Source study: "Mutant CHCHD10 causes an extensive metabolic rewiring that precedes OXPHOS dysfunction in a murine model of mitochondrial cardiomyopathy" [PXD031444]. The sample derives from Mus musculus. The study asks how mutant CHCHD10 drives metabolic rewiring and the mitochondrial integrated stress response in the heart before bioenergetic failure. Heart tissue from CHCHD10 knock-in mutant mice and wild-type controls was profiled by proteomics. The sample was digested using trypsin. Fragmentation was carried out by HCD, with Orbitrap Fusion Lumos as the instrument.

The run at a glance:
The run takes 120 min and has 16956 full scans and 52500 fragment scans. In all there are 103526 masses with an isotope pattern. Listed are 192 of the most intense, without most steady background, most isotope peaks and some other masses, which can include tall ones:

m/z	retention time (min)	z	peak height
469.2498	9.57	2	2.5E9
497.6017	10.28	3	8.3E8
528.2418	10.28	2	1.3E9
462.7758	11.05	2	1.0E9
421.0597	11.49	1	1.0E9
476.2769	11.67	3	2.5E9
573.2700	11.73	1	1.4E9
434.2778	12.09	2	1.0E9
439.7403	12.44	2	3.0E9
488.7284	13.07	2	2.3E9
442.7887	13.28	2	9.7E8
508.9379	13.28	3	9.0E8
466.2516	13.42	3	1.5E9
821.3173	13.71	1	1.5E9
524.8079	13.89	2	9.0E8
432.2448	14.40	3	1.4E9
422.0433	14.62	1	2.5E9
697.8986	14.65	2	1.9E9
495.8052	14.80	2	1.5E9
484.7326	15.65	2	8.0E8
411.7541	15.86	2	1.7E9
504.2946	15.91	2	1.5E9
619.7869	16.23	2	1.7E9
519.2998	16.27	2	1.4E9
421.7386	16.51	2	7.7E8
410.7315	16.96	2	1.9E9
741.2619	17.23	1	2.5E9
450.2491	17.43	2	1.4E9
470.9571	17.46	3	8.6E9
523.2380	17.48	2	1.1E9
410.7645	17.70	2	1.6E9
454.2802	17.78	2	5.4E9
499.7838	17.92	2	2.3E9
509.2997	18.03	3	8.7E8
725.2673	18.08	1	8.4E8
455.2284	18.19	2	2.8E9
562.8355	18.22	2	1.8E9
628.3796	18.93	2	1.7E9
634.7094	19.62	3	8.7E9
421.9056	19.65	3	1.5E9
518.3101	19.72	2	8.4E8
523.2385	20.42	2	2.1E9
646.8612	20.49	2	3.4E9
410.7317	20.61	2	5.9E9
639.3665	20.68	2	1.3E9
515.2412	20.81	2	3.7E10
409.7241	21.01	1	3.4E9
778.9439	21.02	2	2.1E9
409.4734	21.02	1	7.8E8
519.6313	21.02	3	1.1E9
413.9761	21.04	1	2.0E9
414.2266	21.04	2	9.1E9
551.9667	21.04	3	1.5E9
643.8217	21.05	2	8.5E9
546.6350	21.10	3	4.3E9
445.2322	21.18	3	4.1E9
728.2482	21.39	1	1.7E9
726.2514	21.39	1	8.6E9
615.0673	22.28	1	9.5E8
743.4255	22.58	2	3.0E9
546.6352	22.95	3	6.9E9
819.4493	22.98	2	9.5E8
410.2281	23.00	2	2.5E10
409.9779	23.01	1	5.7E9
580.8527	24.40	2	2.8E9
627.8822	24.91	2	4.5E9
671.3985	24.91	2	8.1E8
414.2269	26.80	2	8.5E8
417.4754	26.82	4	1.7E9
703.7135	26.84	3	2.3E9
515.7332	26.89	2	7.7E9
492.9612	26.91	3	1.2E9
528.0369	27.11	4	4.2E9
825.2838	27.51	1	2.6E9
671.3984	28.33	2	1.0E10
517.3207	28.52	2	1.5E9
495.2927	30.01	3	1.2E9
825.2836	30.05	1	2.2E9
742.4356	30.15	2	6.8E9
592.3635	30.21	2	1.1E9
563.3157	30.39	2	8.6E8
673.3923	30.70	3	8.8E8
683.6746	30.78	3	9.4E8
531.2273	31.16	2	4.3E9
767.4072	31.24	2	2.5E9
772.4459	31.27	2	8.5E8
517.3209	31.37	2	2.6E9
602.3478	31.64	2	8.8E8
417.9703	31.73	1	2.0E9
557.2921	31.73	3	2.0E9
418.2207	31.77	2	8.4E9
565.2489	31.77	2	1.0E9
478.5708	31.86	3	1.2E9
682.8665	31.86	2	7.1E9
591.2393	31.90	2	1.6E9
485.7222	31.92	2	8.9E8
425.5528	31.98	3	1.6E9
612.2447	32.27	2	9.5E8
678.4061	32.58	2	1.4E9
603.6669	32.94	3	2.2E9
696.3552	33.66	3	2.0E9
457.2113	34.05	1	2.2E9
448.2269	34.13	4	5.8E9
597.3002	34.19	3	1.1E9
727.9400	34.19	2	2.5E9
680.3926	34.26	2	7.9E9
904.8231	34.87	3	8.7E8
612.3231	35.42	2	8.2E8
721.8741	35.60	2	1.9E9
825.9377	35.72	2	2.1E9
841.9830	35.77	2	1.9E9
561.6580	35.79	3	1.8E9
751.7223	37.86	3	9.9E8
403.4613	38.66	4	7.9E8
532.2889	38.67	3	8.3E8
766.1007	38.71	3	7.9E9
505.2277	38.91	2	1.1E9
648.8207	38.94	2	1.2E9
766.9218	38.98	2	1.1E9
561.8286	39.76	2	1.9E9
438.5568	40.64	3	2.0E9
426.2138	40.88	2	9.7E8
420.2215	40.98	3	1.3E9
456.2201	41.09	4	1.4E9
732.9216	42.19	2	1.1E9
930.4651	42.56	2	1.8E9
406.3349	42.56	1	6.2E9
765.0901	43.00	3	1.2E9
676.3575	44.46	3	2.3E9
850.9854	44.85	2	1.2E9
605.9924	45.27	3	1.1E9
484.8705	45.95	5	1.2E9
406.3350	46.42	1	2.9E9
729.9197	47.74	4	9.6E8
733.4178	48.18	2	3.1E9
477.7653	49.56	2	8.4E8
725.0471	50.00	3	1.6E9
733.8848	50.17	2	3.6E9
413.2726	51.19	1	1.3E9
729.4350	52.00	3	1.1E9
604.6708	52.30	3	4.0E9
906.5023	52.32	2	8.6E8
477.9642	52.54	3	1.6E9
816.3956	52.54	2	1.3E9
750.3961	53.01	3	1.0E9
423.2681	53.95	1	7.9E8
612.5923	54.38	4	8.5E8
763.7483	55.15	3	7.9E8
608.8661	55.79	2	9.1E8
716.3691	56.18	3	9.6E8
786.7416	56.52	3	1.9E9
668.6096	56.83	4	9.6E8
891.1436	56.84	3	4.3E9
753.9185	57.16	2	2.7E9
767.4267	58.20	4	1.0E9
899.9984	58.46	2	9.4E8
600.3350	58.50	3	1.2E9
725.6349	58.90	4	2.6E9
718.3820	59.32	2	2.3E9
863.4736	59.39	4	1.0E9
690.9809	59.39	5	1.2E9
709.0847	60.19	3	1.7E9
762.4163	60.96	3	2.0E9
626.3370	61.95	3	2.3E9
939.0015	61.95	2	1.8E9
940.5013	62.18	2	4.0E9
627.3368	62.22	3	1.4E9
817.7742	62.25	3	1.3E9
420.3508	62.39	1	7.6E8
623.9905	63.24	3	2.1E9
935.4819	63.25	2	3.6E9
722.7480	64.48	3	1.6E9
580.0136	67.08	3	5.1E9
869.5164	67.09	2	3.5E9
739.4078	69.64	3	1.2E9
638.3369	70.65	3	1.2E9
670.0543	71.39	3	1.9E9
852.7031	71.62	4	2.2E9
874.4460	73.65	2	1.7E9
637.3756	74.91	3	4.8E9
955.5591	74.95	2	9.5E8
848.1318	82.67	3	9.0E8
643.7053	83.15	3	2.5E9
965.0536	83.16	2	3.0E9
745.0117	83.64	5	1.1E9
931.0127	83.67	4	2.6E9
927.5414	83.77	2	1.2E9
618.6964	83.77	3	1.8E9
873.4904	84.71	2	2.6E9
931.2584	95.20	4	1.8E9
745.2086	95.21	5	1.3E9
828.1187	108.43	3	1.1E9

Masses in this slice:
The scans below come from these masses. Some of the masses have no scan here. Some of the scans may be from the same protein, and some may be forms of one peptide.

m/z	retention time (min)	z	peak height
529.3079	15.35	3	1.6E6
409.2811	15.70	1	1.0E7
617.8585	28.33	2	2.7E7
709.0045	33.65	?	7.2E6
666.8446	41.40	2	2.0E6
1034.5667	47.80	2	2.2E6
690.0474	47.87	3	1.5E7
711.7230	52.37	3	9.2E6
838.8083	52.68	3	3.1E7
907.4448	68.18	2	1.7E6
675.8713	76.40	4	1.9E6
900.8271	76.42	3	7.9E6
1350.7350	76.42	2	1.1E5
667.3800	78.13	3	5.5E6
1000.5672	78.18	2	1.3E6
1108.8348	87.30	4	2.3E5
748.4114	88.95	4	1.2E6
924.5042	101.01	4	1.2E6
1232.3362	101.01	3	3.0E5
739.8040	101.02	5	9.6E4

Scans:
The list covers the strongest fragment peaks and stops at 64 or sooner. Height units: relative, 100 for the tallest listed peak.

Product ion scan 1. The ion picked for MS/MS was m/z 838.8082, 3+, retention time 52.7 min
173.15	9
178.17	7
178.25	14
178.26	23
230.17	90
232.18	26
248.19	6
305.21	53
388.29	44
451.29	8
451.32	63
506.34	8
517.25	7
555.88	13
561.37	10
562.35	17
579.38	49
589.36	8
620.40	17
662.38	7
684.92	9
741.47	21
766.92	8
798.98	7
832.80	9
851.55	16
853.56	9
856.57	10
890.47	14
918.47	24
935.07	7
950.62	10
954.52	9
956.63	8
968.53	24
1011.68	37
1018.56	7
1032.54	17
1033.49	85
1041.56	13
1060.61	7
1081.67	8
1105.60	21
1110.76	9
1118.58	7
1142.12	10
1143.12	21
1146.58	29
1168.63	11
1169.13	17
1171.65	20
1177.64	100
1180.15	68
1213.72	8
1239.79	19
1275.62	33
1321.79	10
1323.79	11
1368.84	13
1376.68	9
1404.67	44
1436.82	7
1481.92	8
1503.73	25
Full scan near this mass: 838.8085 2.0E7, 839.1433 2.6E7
Likeliest peptide: [TMTpro]-RPC[Carbamidomethyl]EADLEENIK[TMTpro]K[TMTpro] 95%
Explained peaks:
m/z 305.21: intact tag
m/z 451.32: y_1+
m/z 517.25: b_6++
m/z 555.88: y_4++
m/z 620.40: y_5++
m/z 684.92: y_6++
m/z 741.47: y_7++
m/z 798.98: y_8++
m/z 832.80: p-H2O+++
m/z 918.47: b_5+
m/z 1018.56: y_12-H2O++
m/z 1032.54: b_12++
m/z 1033.49: b_6+
m/z 1110.76: y_4+
m/z 1146.58: b_7+
m/z 1239.79: y_5+
m/z 1275.62: b_8+
m/z 1368.84: y_6+
m/z 1376.68: a_9+
m/z 1404.67: b_9+
m/z 1481.92: y_7+

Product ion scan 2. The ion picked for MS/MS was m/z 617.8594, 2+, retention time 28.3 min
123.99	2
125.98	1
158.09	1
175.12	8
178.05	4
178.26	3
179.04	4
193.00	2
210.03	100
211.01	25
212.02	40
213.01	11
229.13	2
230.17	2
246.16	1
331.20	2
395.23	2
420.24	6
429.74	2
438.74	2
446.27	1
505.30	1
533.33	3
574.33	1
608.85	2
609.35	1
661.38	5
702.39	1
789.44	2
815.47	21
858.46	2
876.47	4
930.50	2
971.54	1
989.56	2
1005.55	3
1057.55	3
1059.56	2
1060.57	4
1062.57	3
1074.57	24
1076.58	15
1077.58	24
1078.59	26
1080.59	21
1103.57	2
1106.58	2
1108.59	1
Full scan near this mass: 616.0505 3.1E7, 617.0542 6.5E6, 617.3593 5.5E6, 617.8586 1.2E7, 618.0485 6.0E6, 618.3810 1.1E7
Likeliest peptide: [TMTpro]-DLQQSIAR 99%
Explained peaks:
m/z 158.09: y_1-NH3+
m/z 175.12: y_1+
m/z 229.13: y_2-NH3+
m/z 246.16: y_2+
m/z 420.24: b_1+
m/z 446.27: y_4+
m/z 533.33: b_2+
m/z 574.33: y_5+
m/z 608.85: p-H2O++
m/z 609.35: p-NH3++
m/z 661.38: b_3+
m/z 702.39: y_6+
m/z 789.44: b_4+
m/z 815.47: y_7+
m/z 858.46: b_5-H2O+
m/z 876.47: b_5+
m/z 971.54: b_6-H2O+
m/z 989.56: b_6+

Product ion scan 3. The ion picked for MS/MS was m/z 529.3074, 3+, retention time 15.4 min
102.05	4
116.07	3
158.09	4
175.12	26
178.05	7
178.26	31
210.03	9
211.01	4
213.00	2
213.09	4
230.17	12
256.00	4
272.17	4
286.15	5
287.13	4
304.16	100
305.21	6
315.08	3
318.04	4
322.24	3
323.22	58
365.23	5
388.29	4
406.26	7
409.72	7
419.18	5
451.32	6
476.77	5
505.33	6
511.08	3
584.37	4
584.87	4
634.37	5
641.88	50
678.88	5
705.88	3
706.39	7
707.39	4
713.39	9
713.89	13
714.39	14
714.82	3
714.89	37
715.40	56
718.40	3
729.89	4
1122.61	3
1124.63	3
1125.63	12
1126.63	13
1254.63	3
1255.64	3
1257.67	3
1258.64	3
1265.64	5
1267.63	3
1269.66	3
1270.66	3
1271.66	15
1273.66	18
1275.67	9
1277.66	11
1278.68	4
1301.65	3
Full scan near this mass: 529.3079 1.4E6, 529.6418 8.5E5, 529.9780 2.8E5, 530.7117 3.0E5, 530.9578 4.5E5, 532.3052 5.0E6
Likeliest peptide: [TMTpro]-TVETK[TMTpro]DER 99%
Explained peaks:
m/z 102.05: immonium E
m/z 158.09: y_1-NH3+
m/z 175.12: y_1+
m/z 286.15: y_2-H2O+
m/z 287.13: y_2-NH3+
m/z 304.16: y_2+
m/z 305.21: intact tag
m/z 406.26: b_1+
m/z 476.77: y_5++
m/z 505.33: b_2+
m/z 584.37: b_5++
m/z 584.87: b_5++ iso1
m/z 634.37: b_3+
m/z 641.88: b_6++

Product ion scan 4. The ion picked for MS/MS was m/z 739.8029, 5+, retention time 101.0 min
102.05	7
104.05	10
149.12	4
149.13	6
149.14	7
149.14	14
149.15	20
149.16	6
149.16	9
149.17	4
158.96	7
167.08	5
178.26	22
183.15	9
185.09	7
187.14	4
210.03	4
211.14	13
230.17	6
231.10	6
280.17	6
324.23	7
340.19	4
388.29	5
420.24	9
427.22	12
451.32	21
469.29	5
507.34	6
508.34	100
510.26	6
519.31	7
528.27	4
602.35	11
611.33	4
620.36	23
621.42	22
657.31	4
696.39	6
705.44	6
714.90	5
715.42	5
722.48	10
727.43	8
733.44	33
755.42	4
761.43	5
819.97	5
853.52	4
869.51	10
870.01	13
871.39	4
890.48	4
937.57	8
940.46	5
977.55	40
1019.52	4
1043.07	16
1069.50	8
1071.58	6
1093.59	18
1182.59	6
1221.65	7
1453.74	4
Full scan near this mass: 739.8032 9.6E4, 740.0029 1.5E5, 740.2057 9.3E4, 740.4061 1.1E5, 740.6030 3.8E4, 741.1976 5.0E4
Likeliest peptide: [TMTpro]-DVTLPLEAERPLVTDMTPSLETEMTLGK[TMTpro] 99%
Explained peaks:
m/z 102.05: immonium E
m/z 104.05: immonium M
m/z 167.08: int. PS-H2O
m/z 183.15: int. LP-CO
m/z 185.09: int. PS
m/z 211.14: int. LP
m/z 231.10: int. ET
m/z 324.23: int. LPL
m/z 340.19: int. PLE
m/z 420.24: b_1+
m/z 427.22: int. PSLE
m/z 451.32: y_1+
m/z 508.34: y_2+
m/z 519.31: b_2+
m/z 528.27: int. PSLET
m/z 602.35: b_3-H2O+
m/z 620.36: b_3+
m/z 621.42: y_3+
m/z 657.31: int. PSLETE
m/z 705.44: y_4-NH3+
m/z 714.90: b_10++
m/z 722.48: y_4+
m/z 733.44: b_4+
m/z 755.42: y_11++
m/z 819.97: b_12++
m/z 853.52: y_5+
m/z 869.51: b_13++
m/z 870.01: b_13++ iso1
m/z 977.55: b_15++
m/z 1043.07: b_16++
m/z 1093.59: b_17++

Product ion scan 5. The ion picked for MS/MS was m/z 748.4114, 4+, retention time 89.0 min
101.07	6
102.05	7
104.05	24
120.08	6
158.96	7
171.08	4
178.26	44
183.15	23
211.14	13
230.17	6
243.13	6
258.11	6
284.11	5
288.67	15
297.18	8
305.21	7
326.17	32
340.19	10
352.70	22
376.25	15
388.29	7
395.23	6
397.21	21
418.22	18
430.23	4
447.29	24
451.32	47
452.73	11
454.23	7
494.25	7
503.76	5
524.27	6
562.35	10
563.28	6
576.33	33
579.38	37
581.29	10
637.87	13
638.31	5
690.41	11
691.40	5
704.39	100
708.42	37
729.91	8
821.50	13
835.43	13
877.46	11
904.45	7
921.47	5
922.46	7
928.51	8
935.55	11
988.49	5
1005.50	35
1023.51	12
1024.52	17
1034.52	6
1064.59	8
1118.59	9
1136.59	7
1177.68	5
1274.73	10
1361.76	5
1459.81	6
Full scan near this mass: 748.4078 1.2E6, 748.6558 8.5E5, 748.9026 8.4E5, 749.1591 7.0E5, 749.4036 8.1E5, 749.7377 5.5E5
Likeliest peptide: [TMTpro]-AAEQMSTLPIDAPSPLENLEQK[TMTpro] 90%
Explained peaks:
m/z 101.07: immonium Q
m/z 102.05: immonium E
m/z 104.05: immonium M
m/z 183.15: int. LP-CO
m/z 211.14: int. LP
m/z 243.13: int. LE
m/z 258.11: int. EQ
m/z 305.21: intact tag
m/z 326.17: int. PID
m/z 340.19: int. PLE
m/z 376.25: b_1+
m/z 395.23: int. PSPL
m/z 397.21: int. PIDA
m/z 447.29: b_2+
m/z 451.32: y_1+
m/z 454.23: int. PLEN
m/z 524.27: int. PSPLE
m/z 562.35: y_2-NH3+
m/z 576.33: b_3+
m/z 579.38: y_2+
m/z 581.29: int. PIDAPS
m/z 637.87: y_8++
m/z 638.31: int. PSPLEN
m/z 690.41: y_3-H2O+
m/z 691.40: y_3-NH3+
m/z 704.39: b_4+
m/z 708.42: y_3+
m/z 729.91: y_10++
m/z 821.50: y_4+
m/z 835.43: b_5+
m/z 904.45: b_6-H2O+
m/z 922.46: b_6+
m/z 935.55: y_5+
m/z 1005.50: b_7-H2O+
m/z 1023.51: b_7+
m/z 1064.59: y_6+
m/z 1118.59: b_8-H2O+
m/z 1136.59: b_8+
m/z 1177.68: y_7+
m/z 1274.73: y_8+
m/z 1361.76: y_9+

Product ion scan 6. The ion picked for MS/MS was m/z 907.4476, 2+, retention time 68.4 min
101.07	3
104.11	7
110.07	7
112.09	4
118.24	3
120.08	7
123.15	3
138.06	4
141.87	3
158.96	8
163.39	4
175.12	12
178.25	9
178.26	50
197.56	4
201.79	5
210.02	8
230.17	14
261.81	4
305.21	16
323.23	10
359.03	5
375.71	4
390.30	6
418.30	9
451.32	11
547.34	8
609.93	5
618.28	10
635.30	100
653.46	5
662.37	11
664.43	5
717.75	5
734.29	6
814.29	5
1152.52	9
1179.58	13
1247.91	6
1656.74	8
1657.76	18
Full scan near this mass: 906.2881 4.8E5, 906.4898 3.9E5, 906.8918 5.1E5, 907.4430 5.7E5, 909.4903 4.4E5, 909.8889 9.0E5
Likeliest peptide: [TMTpro]-LEDTFGPDPTMMR 90%
Explained peaks:
m/z 112.09: immonium R-NH3
m/z 120.08: immonium F
m/z 175.12: y_1+
m/z 305.21: intact tag
m/z 390.30: a_1+
m/z 418.30: b_1+
m/z 547.34: b_2+
m/z 618.28: y_5-NH3+
m/z 635.30: y_5+
m/z 662.37: b_3+
m/z 1152.52: y_10+
m/z 1179.58: b_8+

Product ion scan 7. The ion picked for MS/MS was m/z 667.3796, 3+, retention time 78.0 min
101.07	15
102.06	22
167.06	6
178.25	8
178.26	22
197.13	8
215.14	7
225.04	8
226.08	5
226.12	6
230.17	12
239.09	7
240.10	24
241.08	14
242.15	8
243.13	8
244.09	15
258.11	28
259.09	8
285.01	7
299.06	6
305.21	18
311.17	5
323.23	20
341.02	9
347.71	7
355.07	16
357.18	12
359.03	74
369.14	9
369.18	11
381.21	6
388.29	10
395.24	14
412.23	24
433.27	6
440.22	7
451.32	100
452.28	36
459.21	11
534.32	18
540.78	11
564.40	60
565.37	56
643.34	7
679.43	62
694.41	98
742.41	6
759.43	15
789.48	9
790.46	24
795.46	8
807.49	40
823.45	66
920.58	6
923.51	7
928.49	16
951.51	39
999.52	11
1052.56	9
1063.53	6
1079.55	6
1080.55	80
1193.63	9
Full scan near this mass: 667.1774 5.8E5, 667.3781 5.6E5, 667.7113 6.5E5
Likeliest peptide: [TMTpro]-FLEEQEIQDLK[TMTpro] 99%
Explained peaks:
m/z 101.07: immonium Q
m/z 102.06: immonium E
m/z 215.14: int. LE-CO
m/z 240.10: int. EQ-H2O
m/z 241.08: int. EE-H2O
m/z 242.15: int. IQ
m/z 243.13: int. LE
m/z 244.09: int. QD
m/z 258.11: int. EQ
m/z 259.09: int. EE
m/z 305.21: intact tag
m/z 357.18: int. IQD
m/z 395.24: y_4-H2O++
m/z 451.32: y_1+
m/z 452.28: b_1+
m/z 564.40: y_2+
m/z 565.37: b_2+
m/z 679.43: y_3+
m/z 694.41: b_3+
m/z 789.48: y_4-H2O+
m/z 790.46: y_4-NH3+
m/z 795.46: a_4+
m/z 807.49: y_4+
m/z 823.45: b_4+
m/z 920.58: y_5+
m/z 951.51: b_5+
m/z 1052.56: a_6+
m/z 1063.53: b_6-NH3+
m/z 1080.55: b_6+
m/z 1193.63: b_7+

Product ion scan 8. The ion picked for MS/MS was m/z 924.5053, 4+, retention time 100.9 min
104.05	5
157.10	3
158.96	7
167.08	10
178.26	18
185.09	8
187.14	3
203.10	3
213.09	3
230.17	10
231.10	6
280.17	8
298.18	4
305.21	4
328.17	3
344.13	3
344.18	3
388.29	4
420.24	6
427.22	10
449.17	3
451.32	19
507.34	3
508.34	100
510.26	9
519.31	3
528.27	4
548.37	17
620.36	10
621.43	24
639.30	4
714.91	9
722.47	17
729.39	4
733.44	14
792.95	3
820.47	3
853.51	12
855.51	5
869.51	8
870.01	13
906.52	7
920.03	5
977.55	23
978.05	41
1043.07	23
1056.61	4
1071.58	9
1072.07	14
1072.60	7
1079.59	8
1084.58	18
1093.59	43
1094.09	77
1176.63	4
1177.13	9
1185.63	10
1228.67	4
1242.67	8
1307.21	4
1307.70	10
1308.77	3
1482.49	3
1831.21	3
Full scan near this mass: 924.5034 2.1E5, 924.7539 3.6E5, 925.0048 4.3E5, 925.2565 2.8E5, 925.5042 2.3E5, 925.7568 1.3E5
The same neutral mass as scan 4, at another charge and at about the same time. The peaks in common include scan 4's b_15++, b_16++, b_17++, y_1+, y_2+, y_3+, y_4+ and y_5+.
Likeliest peptide: [TMTpro]-DVTLPLEAERPLVTDMTPSLETEMTLGK[TMTpro] 99%
Explained peaks:
m/z 104.05: immonium M
m/z 157.10: int. PS-CO
m/z 167.08: int. PS-H2O
m/z 185.09: int. PS
m/z 203.10: int. ET-CO
m/z 213.09: int. ET-H2O
m/z 231.10: int. ET
m/z 280.17: int. PSL-H2O
m/z 298.18: int. PSL
m/z 305.21: intact tag
m/z 344.18: int. LET
m/z 420.24: b_1+
m/z 427.22: int. PSLE
m/z 449.17: int. TDMT
m/z 451.32: y_1+
m/z 508.34: y_2+
m/z 519.31: b_2+
m/z 528.27: int. PSLET
m/z 620.36: b_3+
m/z 621.43: y_3+
m/z 714.91: b_10++
m/z 722.47: y_4+
m/z 733.44: b_4+
m/z 853.51: y_5+
m/z 869.51: b_13++
m/z 870.01: b_13++ iso1
m/z 920.03: b_14++
m/z 977.55: b_15++
m/z 978.05: b_15++ iso1
m/z 1043.07: b_16++
m/z 1084.58: b_17-H2O++
m/z 1093.59: b_17++
m/z 1094.09: b_17++ iso1
m/z 1176.63: b_19-H2O++
m/z 1177.13: b_19-H2O++ iso1
m/z 1185.63: b_19++

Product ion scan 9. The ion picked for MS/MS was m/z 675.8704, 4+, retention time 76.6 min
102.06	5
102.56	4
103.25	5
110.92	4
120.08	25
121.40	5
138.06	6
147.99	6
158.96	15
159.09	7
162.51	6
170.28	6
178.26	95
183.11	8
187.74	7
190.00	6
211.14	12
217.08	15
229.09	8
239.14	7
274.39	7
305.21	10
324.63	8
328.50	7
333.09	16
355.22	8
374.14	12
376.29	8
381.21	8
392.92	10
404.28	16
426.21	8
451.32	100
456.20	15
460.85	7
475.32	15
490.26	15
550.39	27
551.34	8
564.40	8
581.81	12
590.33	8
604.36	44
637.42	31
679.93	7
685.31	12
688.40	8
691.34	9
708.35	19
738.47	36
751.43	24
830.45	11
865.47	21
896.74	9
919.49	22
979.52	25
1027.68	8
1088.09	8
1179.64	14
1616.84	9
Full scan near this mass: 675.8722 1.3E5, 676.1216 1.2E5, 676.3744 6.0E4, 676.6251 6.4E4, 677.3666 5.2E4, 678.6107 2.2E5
Likeliest peptide: [TMTpro]-VAEFNNVTPLSEEEVTSVK[TMTpro] 99%
Explained peaks:
m/z 102.06: immonium E
m/z 120.08: immonium F
m/z 211.14: int. PL
m/z 217.08: int. SE
m/z 229.09: int. NN
m/z 305.21: intact tag
m/z 376.29: a_1+
m/z 404.28: b_1+
m/z 451.32: y_1+
m/z 475.32: b_2+
m/z 550.39: y_2+
m/z 604.36: b_3+
m/z 637.42: y_3+
m/z 685.31: int. PLSEEE
m/z 738.47: y_4+
m/z 751.43: b_4+
m/z 865.47: b_5+
m/z 979.52: b_6+
m/z 1179.64: b_8+

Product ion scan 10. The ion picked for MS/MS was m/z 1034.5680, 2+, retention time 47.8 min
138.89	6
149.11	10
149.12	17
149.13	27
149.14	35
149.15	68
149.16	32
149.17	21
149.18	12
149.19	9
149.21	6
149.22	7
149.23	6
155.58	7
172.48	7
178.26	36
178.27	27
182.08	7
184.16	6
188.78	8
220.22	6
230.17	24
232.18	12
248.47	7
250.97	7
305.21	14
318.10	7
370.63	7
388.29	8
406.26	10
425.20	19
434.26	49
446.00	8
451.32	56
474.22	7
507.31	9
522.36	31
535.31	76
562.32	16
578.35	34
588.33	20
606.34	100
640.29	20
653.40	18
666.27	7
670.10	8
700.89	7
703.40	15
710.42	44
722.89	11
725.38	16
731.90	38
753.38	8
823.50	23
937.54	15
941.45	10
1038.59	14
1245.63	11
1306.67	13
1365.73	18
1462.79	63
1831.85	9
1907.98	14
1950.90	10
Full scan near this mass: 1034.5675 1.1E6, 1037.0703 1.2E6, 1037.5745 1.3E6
Likeliest peptide: [TMTpro]-ETAPPTETNLGMAK[TMTpro] 99%
Explained peaks:
m/z 305.21: intact tag
m/z 406.26: a_1+
m/z 425.20: int. PPTE
m/z 434.26: b_1+
m/z 451.32: y_1+
m/z 507.31: a_2+
m/z 522.36: y_2+
m/z 535.31: b_2+
m/z 578.35: a_3+
m/z 588.33: b_3-H2O+
m/z 606.34: b_3+
m/z 640.29: int. PPTETN
m/z 653.40: y_3+
m/z 703.40: b_4+
m/z 710.42: y_4+
m/z 722.89: y_11-H2O++
m/z 731.90: y_11++
m/z 823.50: y_5+
m/z 937.54: y_6+
m/z 1038.59: y_7+
m/z 1245.63: b_9+
m/z 1365.73: y_10+
m/z 1462.79: y_11+

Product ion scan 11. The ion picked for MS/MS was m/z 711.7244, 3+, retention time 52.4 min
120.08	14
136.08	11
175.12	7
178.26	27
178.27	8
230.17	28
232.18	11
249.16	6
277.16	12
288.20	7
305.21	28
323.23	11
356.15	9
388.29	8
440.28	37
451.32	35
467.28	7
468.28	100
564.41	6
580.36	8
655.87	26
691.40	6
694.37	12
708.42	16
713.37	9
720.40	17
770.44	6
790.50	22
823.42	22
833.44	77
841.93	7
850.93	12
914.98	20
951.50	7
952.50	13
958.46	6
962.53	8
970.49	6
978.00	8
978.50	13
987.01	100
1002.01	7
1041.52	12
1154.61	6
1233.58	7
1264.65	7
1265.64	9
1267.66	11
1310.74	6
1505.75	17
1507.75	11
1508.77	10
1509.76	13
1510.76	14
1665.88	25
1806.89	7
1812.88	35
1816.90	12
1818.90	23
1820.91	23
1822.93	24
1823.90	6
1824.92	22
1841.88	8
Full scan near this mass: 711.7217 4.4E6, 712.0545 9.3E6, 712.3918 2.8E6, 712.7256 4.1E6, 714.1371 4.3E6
Likeliest peptide: [TMTpro]-YPEEFALRDQEK[TMTpro] 99%
Explained peaks:
m/z 120.08: immonium F
m/z 136.08: immonium Y
m/z 305.21: intact tag
m/z 356.15: int. PEE
m/z 440.28: a_1+
m/z 451.32: y_1+
m/z 468.28: b_1+
m/z 580.36: y_2+
m/z 655.87: y_8++
m/z 691.40: y_3-NH3+
m/z 694.37: b_3+
m/z 708.42: y_3+
m/z 713.37: b_9++
m/z 720.40: y_9++
m/z 823.42: b_4+
m/z 833.44: y_11++
m/z 841.93: b_11++
m/z 962.53: y_5-NH3+
m/z 970.49: b_5+
m/z 1041.52: b_6+
m/z 1154.61: b_7+
m/z 1310.74: y_8+
m/z 1665.88: y_11+

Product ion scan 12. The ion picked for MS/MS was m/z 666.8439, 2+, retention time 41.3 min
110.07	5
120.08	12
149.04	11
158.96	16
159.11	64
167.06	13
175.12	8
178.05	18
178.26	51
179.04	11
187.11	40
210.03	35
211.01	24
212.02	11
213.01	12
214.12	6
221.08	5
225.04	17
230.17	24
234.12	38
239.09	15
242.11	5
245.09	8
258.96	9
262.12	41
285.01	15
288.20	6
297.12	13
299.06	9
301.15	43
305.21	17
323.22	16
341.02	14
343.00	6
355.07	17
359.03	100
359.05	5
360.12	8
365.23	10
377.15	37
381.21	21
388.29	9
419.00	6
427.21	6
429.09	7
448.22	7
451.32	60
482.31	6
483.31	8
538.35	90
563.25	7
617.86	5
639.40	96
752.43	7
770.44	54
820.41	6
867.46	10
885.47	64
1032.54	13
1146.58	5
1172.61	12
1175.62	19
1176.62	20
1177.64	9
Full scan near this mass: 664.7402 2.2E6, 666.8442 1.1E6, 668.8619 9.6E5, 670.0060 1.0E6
Likeliest peptide: SVNFDMTSK[TMTpro] 99%
Explained peaks:
m/z 120.08: immonium F
m/z 159.11: a_2+
m/z 187.11: b_2+
m/z 214.12: int. VN
m/z 234.12: int. NF-CO
m/z 262.12: int. NF
m/z 301.15: b_3+
m/z 305.21: intact tag
m/z 377.15: int. NFD
m/z 448.22: b_4+
m/z 451.32: y_1+
m/z 538.35: y_2+
m/z 563.25: b_5+
m/z 639.40: y_3+
m/z 752.43: y_4-H2O+
m/z 770.44: y_4+
m/z 867.46: y_5-H2O+
m/z 885.47: y_5+
m/z 1032.54: y_6+
m/z 1146.58: y_7+

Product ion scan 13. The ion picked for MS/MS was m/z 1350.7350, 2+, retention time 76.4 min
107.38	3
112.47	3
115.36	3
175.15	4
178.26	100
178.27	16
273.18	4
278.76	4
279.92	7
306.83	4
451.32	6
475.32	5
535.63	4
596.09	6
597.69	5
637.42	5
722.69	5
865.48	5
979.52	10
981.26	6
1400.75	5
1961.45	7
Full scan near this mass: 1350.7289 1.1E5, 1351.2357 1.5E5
The same neutral mass as scan 9, at another charge and at about the same time. Recurring here: that scan's b_2+, b_5+, b_6+, y_1+ and y_3+.
Likeliest peptide: [TMTpro]-VAEFNNVTPLSEEEVTSVK[TMTpro] 90%
Explained peaks:
m/z 451.32: y_1+
m/z 475.32: b_2+
m/z 637.42: y_3+
m/z 865.48: b_5+
m/z 979.52: b_6+

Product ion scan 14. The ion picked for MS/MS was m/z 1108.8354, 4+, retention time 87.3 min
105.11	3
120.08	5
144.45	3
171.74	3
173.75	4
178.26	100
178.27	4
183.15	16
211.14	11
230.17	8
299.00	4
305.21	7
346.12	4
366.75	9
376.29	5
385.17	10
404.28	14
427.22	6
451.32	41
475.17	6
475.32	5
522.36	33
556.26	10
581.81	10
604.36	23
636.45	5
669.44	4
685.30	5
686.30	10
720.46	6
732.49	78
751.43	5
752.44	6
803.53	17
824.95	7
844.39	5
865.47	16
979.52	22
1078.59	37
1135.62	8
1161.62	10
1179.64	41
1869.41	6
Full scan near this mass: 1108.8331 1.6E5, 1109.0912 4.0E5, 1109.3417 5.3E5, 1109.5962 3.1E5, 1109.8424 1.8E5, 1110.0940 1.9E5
Relative to scan 13, the neutral mass is about 1731.86 Da heavier. The peaks in common include scan 13's b_2+, b_5+, b_6+ and y_1+.
Likeliest peptide: [TMTpro]-VAEFNNVTPLSEEEVTSVK[TMTpro]DMSPSAETEAPLAK[TMTpro] 90%
Explained peaks:
m/z 120.08: immonium F
m/z 183.15: int. PL-CO
m/z 211.14: int. PL
m/z 305.21: intact tag
m/z 346.12: int. SEE
m/z 366.75: y_4++
m/z 376.29: a_1+
m/z 385.17: int. PSAE
m/z 404.28: b_1+
m/z 427.22: int. PLSE
m/z 451.32: y_1+
m/z 475.32: b_2+
m/z 522.36: y_2+
m/z 556.26: int. PLSEE
m/z 604.36: b_3+
m/z 685.30: int. PLSEEE
m/z 720.46: int. TSVK[TMTpro]
m/z 732.49: y_4+
m/z 751.43: b_4+
m/z 803.53: y_5+
m/z 865.47: b_5+
m/z 979.52: b_6+
m/z 1078.59: b_7+
m/z 1161.62: b_8-H2O+
m/z 1179.64: b_8+

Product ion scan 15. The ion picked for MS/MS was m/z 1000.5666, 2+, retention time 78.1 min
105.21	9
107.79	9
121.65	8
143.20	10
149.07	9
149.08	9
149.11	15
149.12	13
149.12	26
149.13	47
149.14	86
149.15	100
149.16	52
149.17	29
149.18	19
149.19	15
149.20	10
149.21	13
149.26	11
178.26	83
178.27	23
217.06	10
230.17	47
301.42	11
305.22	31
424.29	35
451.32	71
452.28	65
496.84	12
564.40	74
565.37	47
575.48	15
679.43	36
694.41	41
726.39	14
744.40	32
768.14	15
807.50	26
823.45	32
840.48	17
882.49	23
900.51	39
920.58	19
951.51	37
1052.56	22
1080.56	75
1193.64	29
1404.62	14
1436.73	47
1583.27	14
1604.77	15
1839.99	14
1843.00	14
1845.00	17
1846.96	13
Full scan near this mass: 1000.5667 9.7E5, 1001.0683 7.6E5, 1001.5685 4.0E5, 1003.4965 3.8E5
The same neutral mass as scan 7, in a different charge state and at about the same time. Shared peaks include scan 7's b_5+, b_6+, b_7+, y_1+, y_2+, y_3+, y_4+ and y_5+.
Likeliest peptide: [TMTpro]-FLEEQEIQDLK[TMTpro] 99%
Explained peaks:
m/z 305.22: intact tag
m/z 424.29: a_1+
m/z 451.32: y_1+
m/z 452.28: b_1+
m/z 564.40: y_2+
m/z 565.37: b_2+
m/z 679.43: y_3+
m/z 694.41: b_3+
m/z 807.50: y_4+
m/z 823.45: b_4+
m/z 920.58: y_5+
m/z 951.51: b_5+
m/z 1052.56: a_6+
m/z 1080.56: b_6+
m/z 1193.64: b_7+
m/z 1436.73: b_9+

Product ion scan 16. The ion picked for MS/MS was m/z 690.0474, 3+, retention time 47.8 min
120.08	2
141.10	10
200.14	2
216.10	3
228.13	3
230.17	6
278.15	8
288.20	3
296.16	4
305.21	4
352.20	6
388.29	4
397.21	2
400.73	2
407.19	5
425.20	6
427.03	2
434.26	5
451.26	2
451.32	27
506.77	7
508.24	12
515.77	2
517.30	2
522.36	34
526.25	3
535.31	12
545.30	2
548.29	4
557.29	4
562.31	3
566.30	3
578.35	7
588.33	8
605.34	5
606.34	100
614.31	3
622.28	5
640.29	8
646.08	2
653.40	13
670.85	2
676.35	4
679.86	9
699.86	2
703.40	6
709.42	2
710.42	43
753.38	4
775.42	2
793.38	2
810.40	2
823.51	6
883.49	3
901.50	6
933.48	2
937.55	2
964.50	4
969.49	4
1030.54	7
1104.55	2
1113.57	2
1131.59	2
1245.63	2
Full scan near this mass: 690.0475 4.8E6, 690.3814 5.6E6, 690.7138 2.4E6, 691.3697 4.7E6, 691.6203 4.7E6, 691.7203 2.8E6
Same neutral mass as scan 10, at another charge and at about the same time. Recurring here: scan 10's b_4+, b_9+, y_1+, y_2+, y_3+, y_4+, y_5+ and y_6+.
Likeliest peptide: [TMTpro]-ETAPPTETNLGMAK[TMTpro] 99%
Explained peaks:
m/z 200.14: int. NL-CO
m/z 216.10: int. TN
m/z 228.13: int. NL
m/z 278.15: int. PPT-H2O
m/z 296.16: int. PPT
m/z 305.21: intact tag
m/z 425.20: int. PPTE
m/z 434.26: b_1+
m/z 451.32: y_1+
m/z 517.30: b_2-H2O+
m/z 522.36: y_2+
m/z 526.25: int. PPTET
m/z 535.31: b_2+
m/z 578.35: a_3+
m/z 588.33: b_3-H2O+
m/z 606.34: b_3+
m/z 640.29: int. PPTETN
m/z 653.40: y_3+
m/z 703.40: b_4+
m/z 710.42: y_4+
m/z 823.51: y_5+
m/z 883.49: b_6-H2O+
m/z 901.50: b_6+
m/z 937.55: y_6+
m/z 1030.54: b_7+
m/z 1113.57: b_8-H2O+
m/z 1131.59: b_8+
m/z 1245.63: b_9+

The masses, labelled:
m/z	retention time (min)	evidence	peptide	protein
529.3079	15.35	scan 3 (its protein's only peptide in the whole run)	[TMTpro]-TVETK[TMTpro]DER	Bin2 (rests on one peptide)
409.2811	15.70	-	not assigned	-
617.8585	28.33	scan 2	[TMTpro]-DLQQSIAR	Pdcd6ip
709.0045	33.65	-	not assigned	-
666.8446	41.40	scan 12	SVNFDMTSK[TMTpro]	Pdcd6ip
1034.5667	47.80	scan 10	[TMTpro]-ETAPPTETNLGMAK[TMTpro]	Map4
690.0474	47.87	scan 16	[TMTpro]-ETAPPTETNLGMAK[TMTpro]	Map4
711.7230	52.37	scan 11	[TMTpro]-YPEEFALRDQEK[TMTpro]	Pfkfb2
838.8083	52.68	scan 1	[TMTpro]-RPC[Carbamidomethyl]EADLEENIK[TMTpro]K[TMTpro]	Ccn2
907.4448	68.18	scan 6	[TMTpro]-LEDTFGPDPTMMR	Ccn2
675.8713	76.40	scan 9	[TMTpro]-VAEFNNVTPLSEEEVTSVK[TMTpro]	Map4
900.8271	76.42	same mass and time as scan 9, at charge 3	[TMTpro]-VAEFNNVTPLSEEEVTSVK[TMTpro]	Map4
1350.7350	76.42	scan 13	[TMTpro]-VAEFNNVTPLSEEEVTSVK[TMTpro]	Map4
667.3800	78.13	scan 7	[TMTpro]-FLEEQEIQDLK[TMTpro]	Pfkfb2
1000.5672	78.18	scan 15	[TMTpro]-FLEEQEIQDLK[TMTpro]	Pfkfb2
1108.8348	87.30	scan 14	[TMTpro]-VAEFNNVTPLSEEEVTSVK[TMTpro]DMSPSAETEAPLAK[TMTpro]	Map4
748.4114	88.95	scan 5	[TMTpro]-AAEQMSTLPIDAPSPLENLEQK[TMTpro]	Map4
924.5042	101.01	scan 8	[TMTpro]-DVTLPLEAERPLVTDMTPSLETEMTLGK[TMTpro]	Map4
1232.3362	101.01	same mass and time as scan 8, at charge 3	[TMTpro]-DVTLPLEAERPLVTDMTPSLETEMTLGK[TMTpro]	Map4
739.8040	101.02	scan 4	[TMTpro]-DVTLPLEAERPLVTDMTPSLETEMTLGK[TMTpro]	Map4

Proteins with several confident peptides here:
- Scans 1 and 6: 2 peptides of CCN family member 2 (Ccn2, P29268). These scans cover residues 183-195 and 239-251 of its 348 residues.
- Scans 2 and 12: 2 peptides of Programmed cell death 6-interacting protein (Pdcd6ip, Q9WU78). These scans cover residues 575-583 and 708-715 of its 869 residues.
- Scans 4, 5, 8, 9, 10, 13, 14 and 16: 5 peptides of Microtubule-associated protein 4 (Map4, P27546). These scans cover residues 431-472, 496-528 and 604-625 of its 1125 residues.
- Scans 7, 11 and 15: 2 peptides of 6-phosphofructo-2-kinase/fructose-2,6-bisphosphatase 2 (Pfkfb2, P70265). These scans cover residues 291-301 and 347-358 of its 519 residues.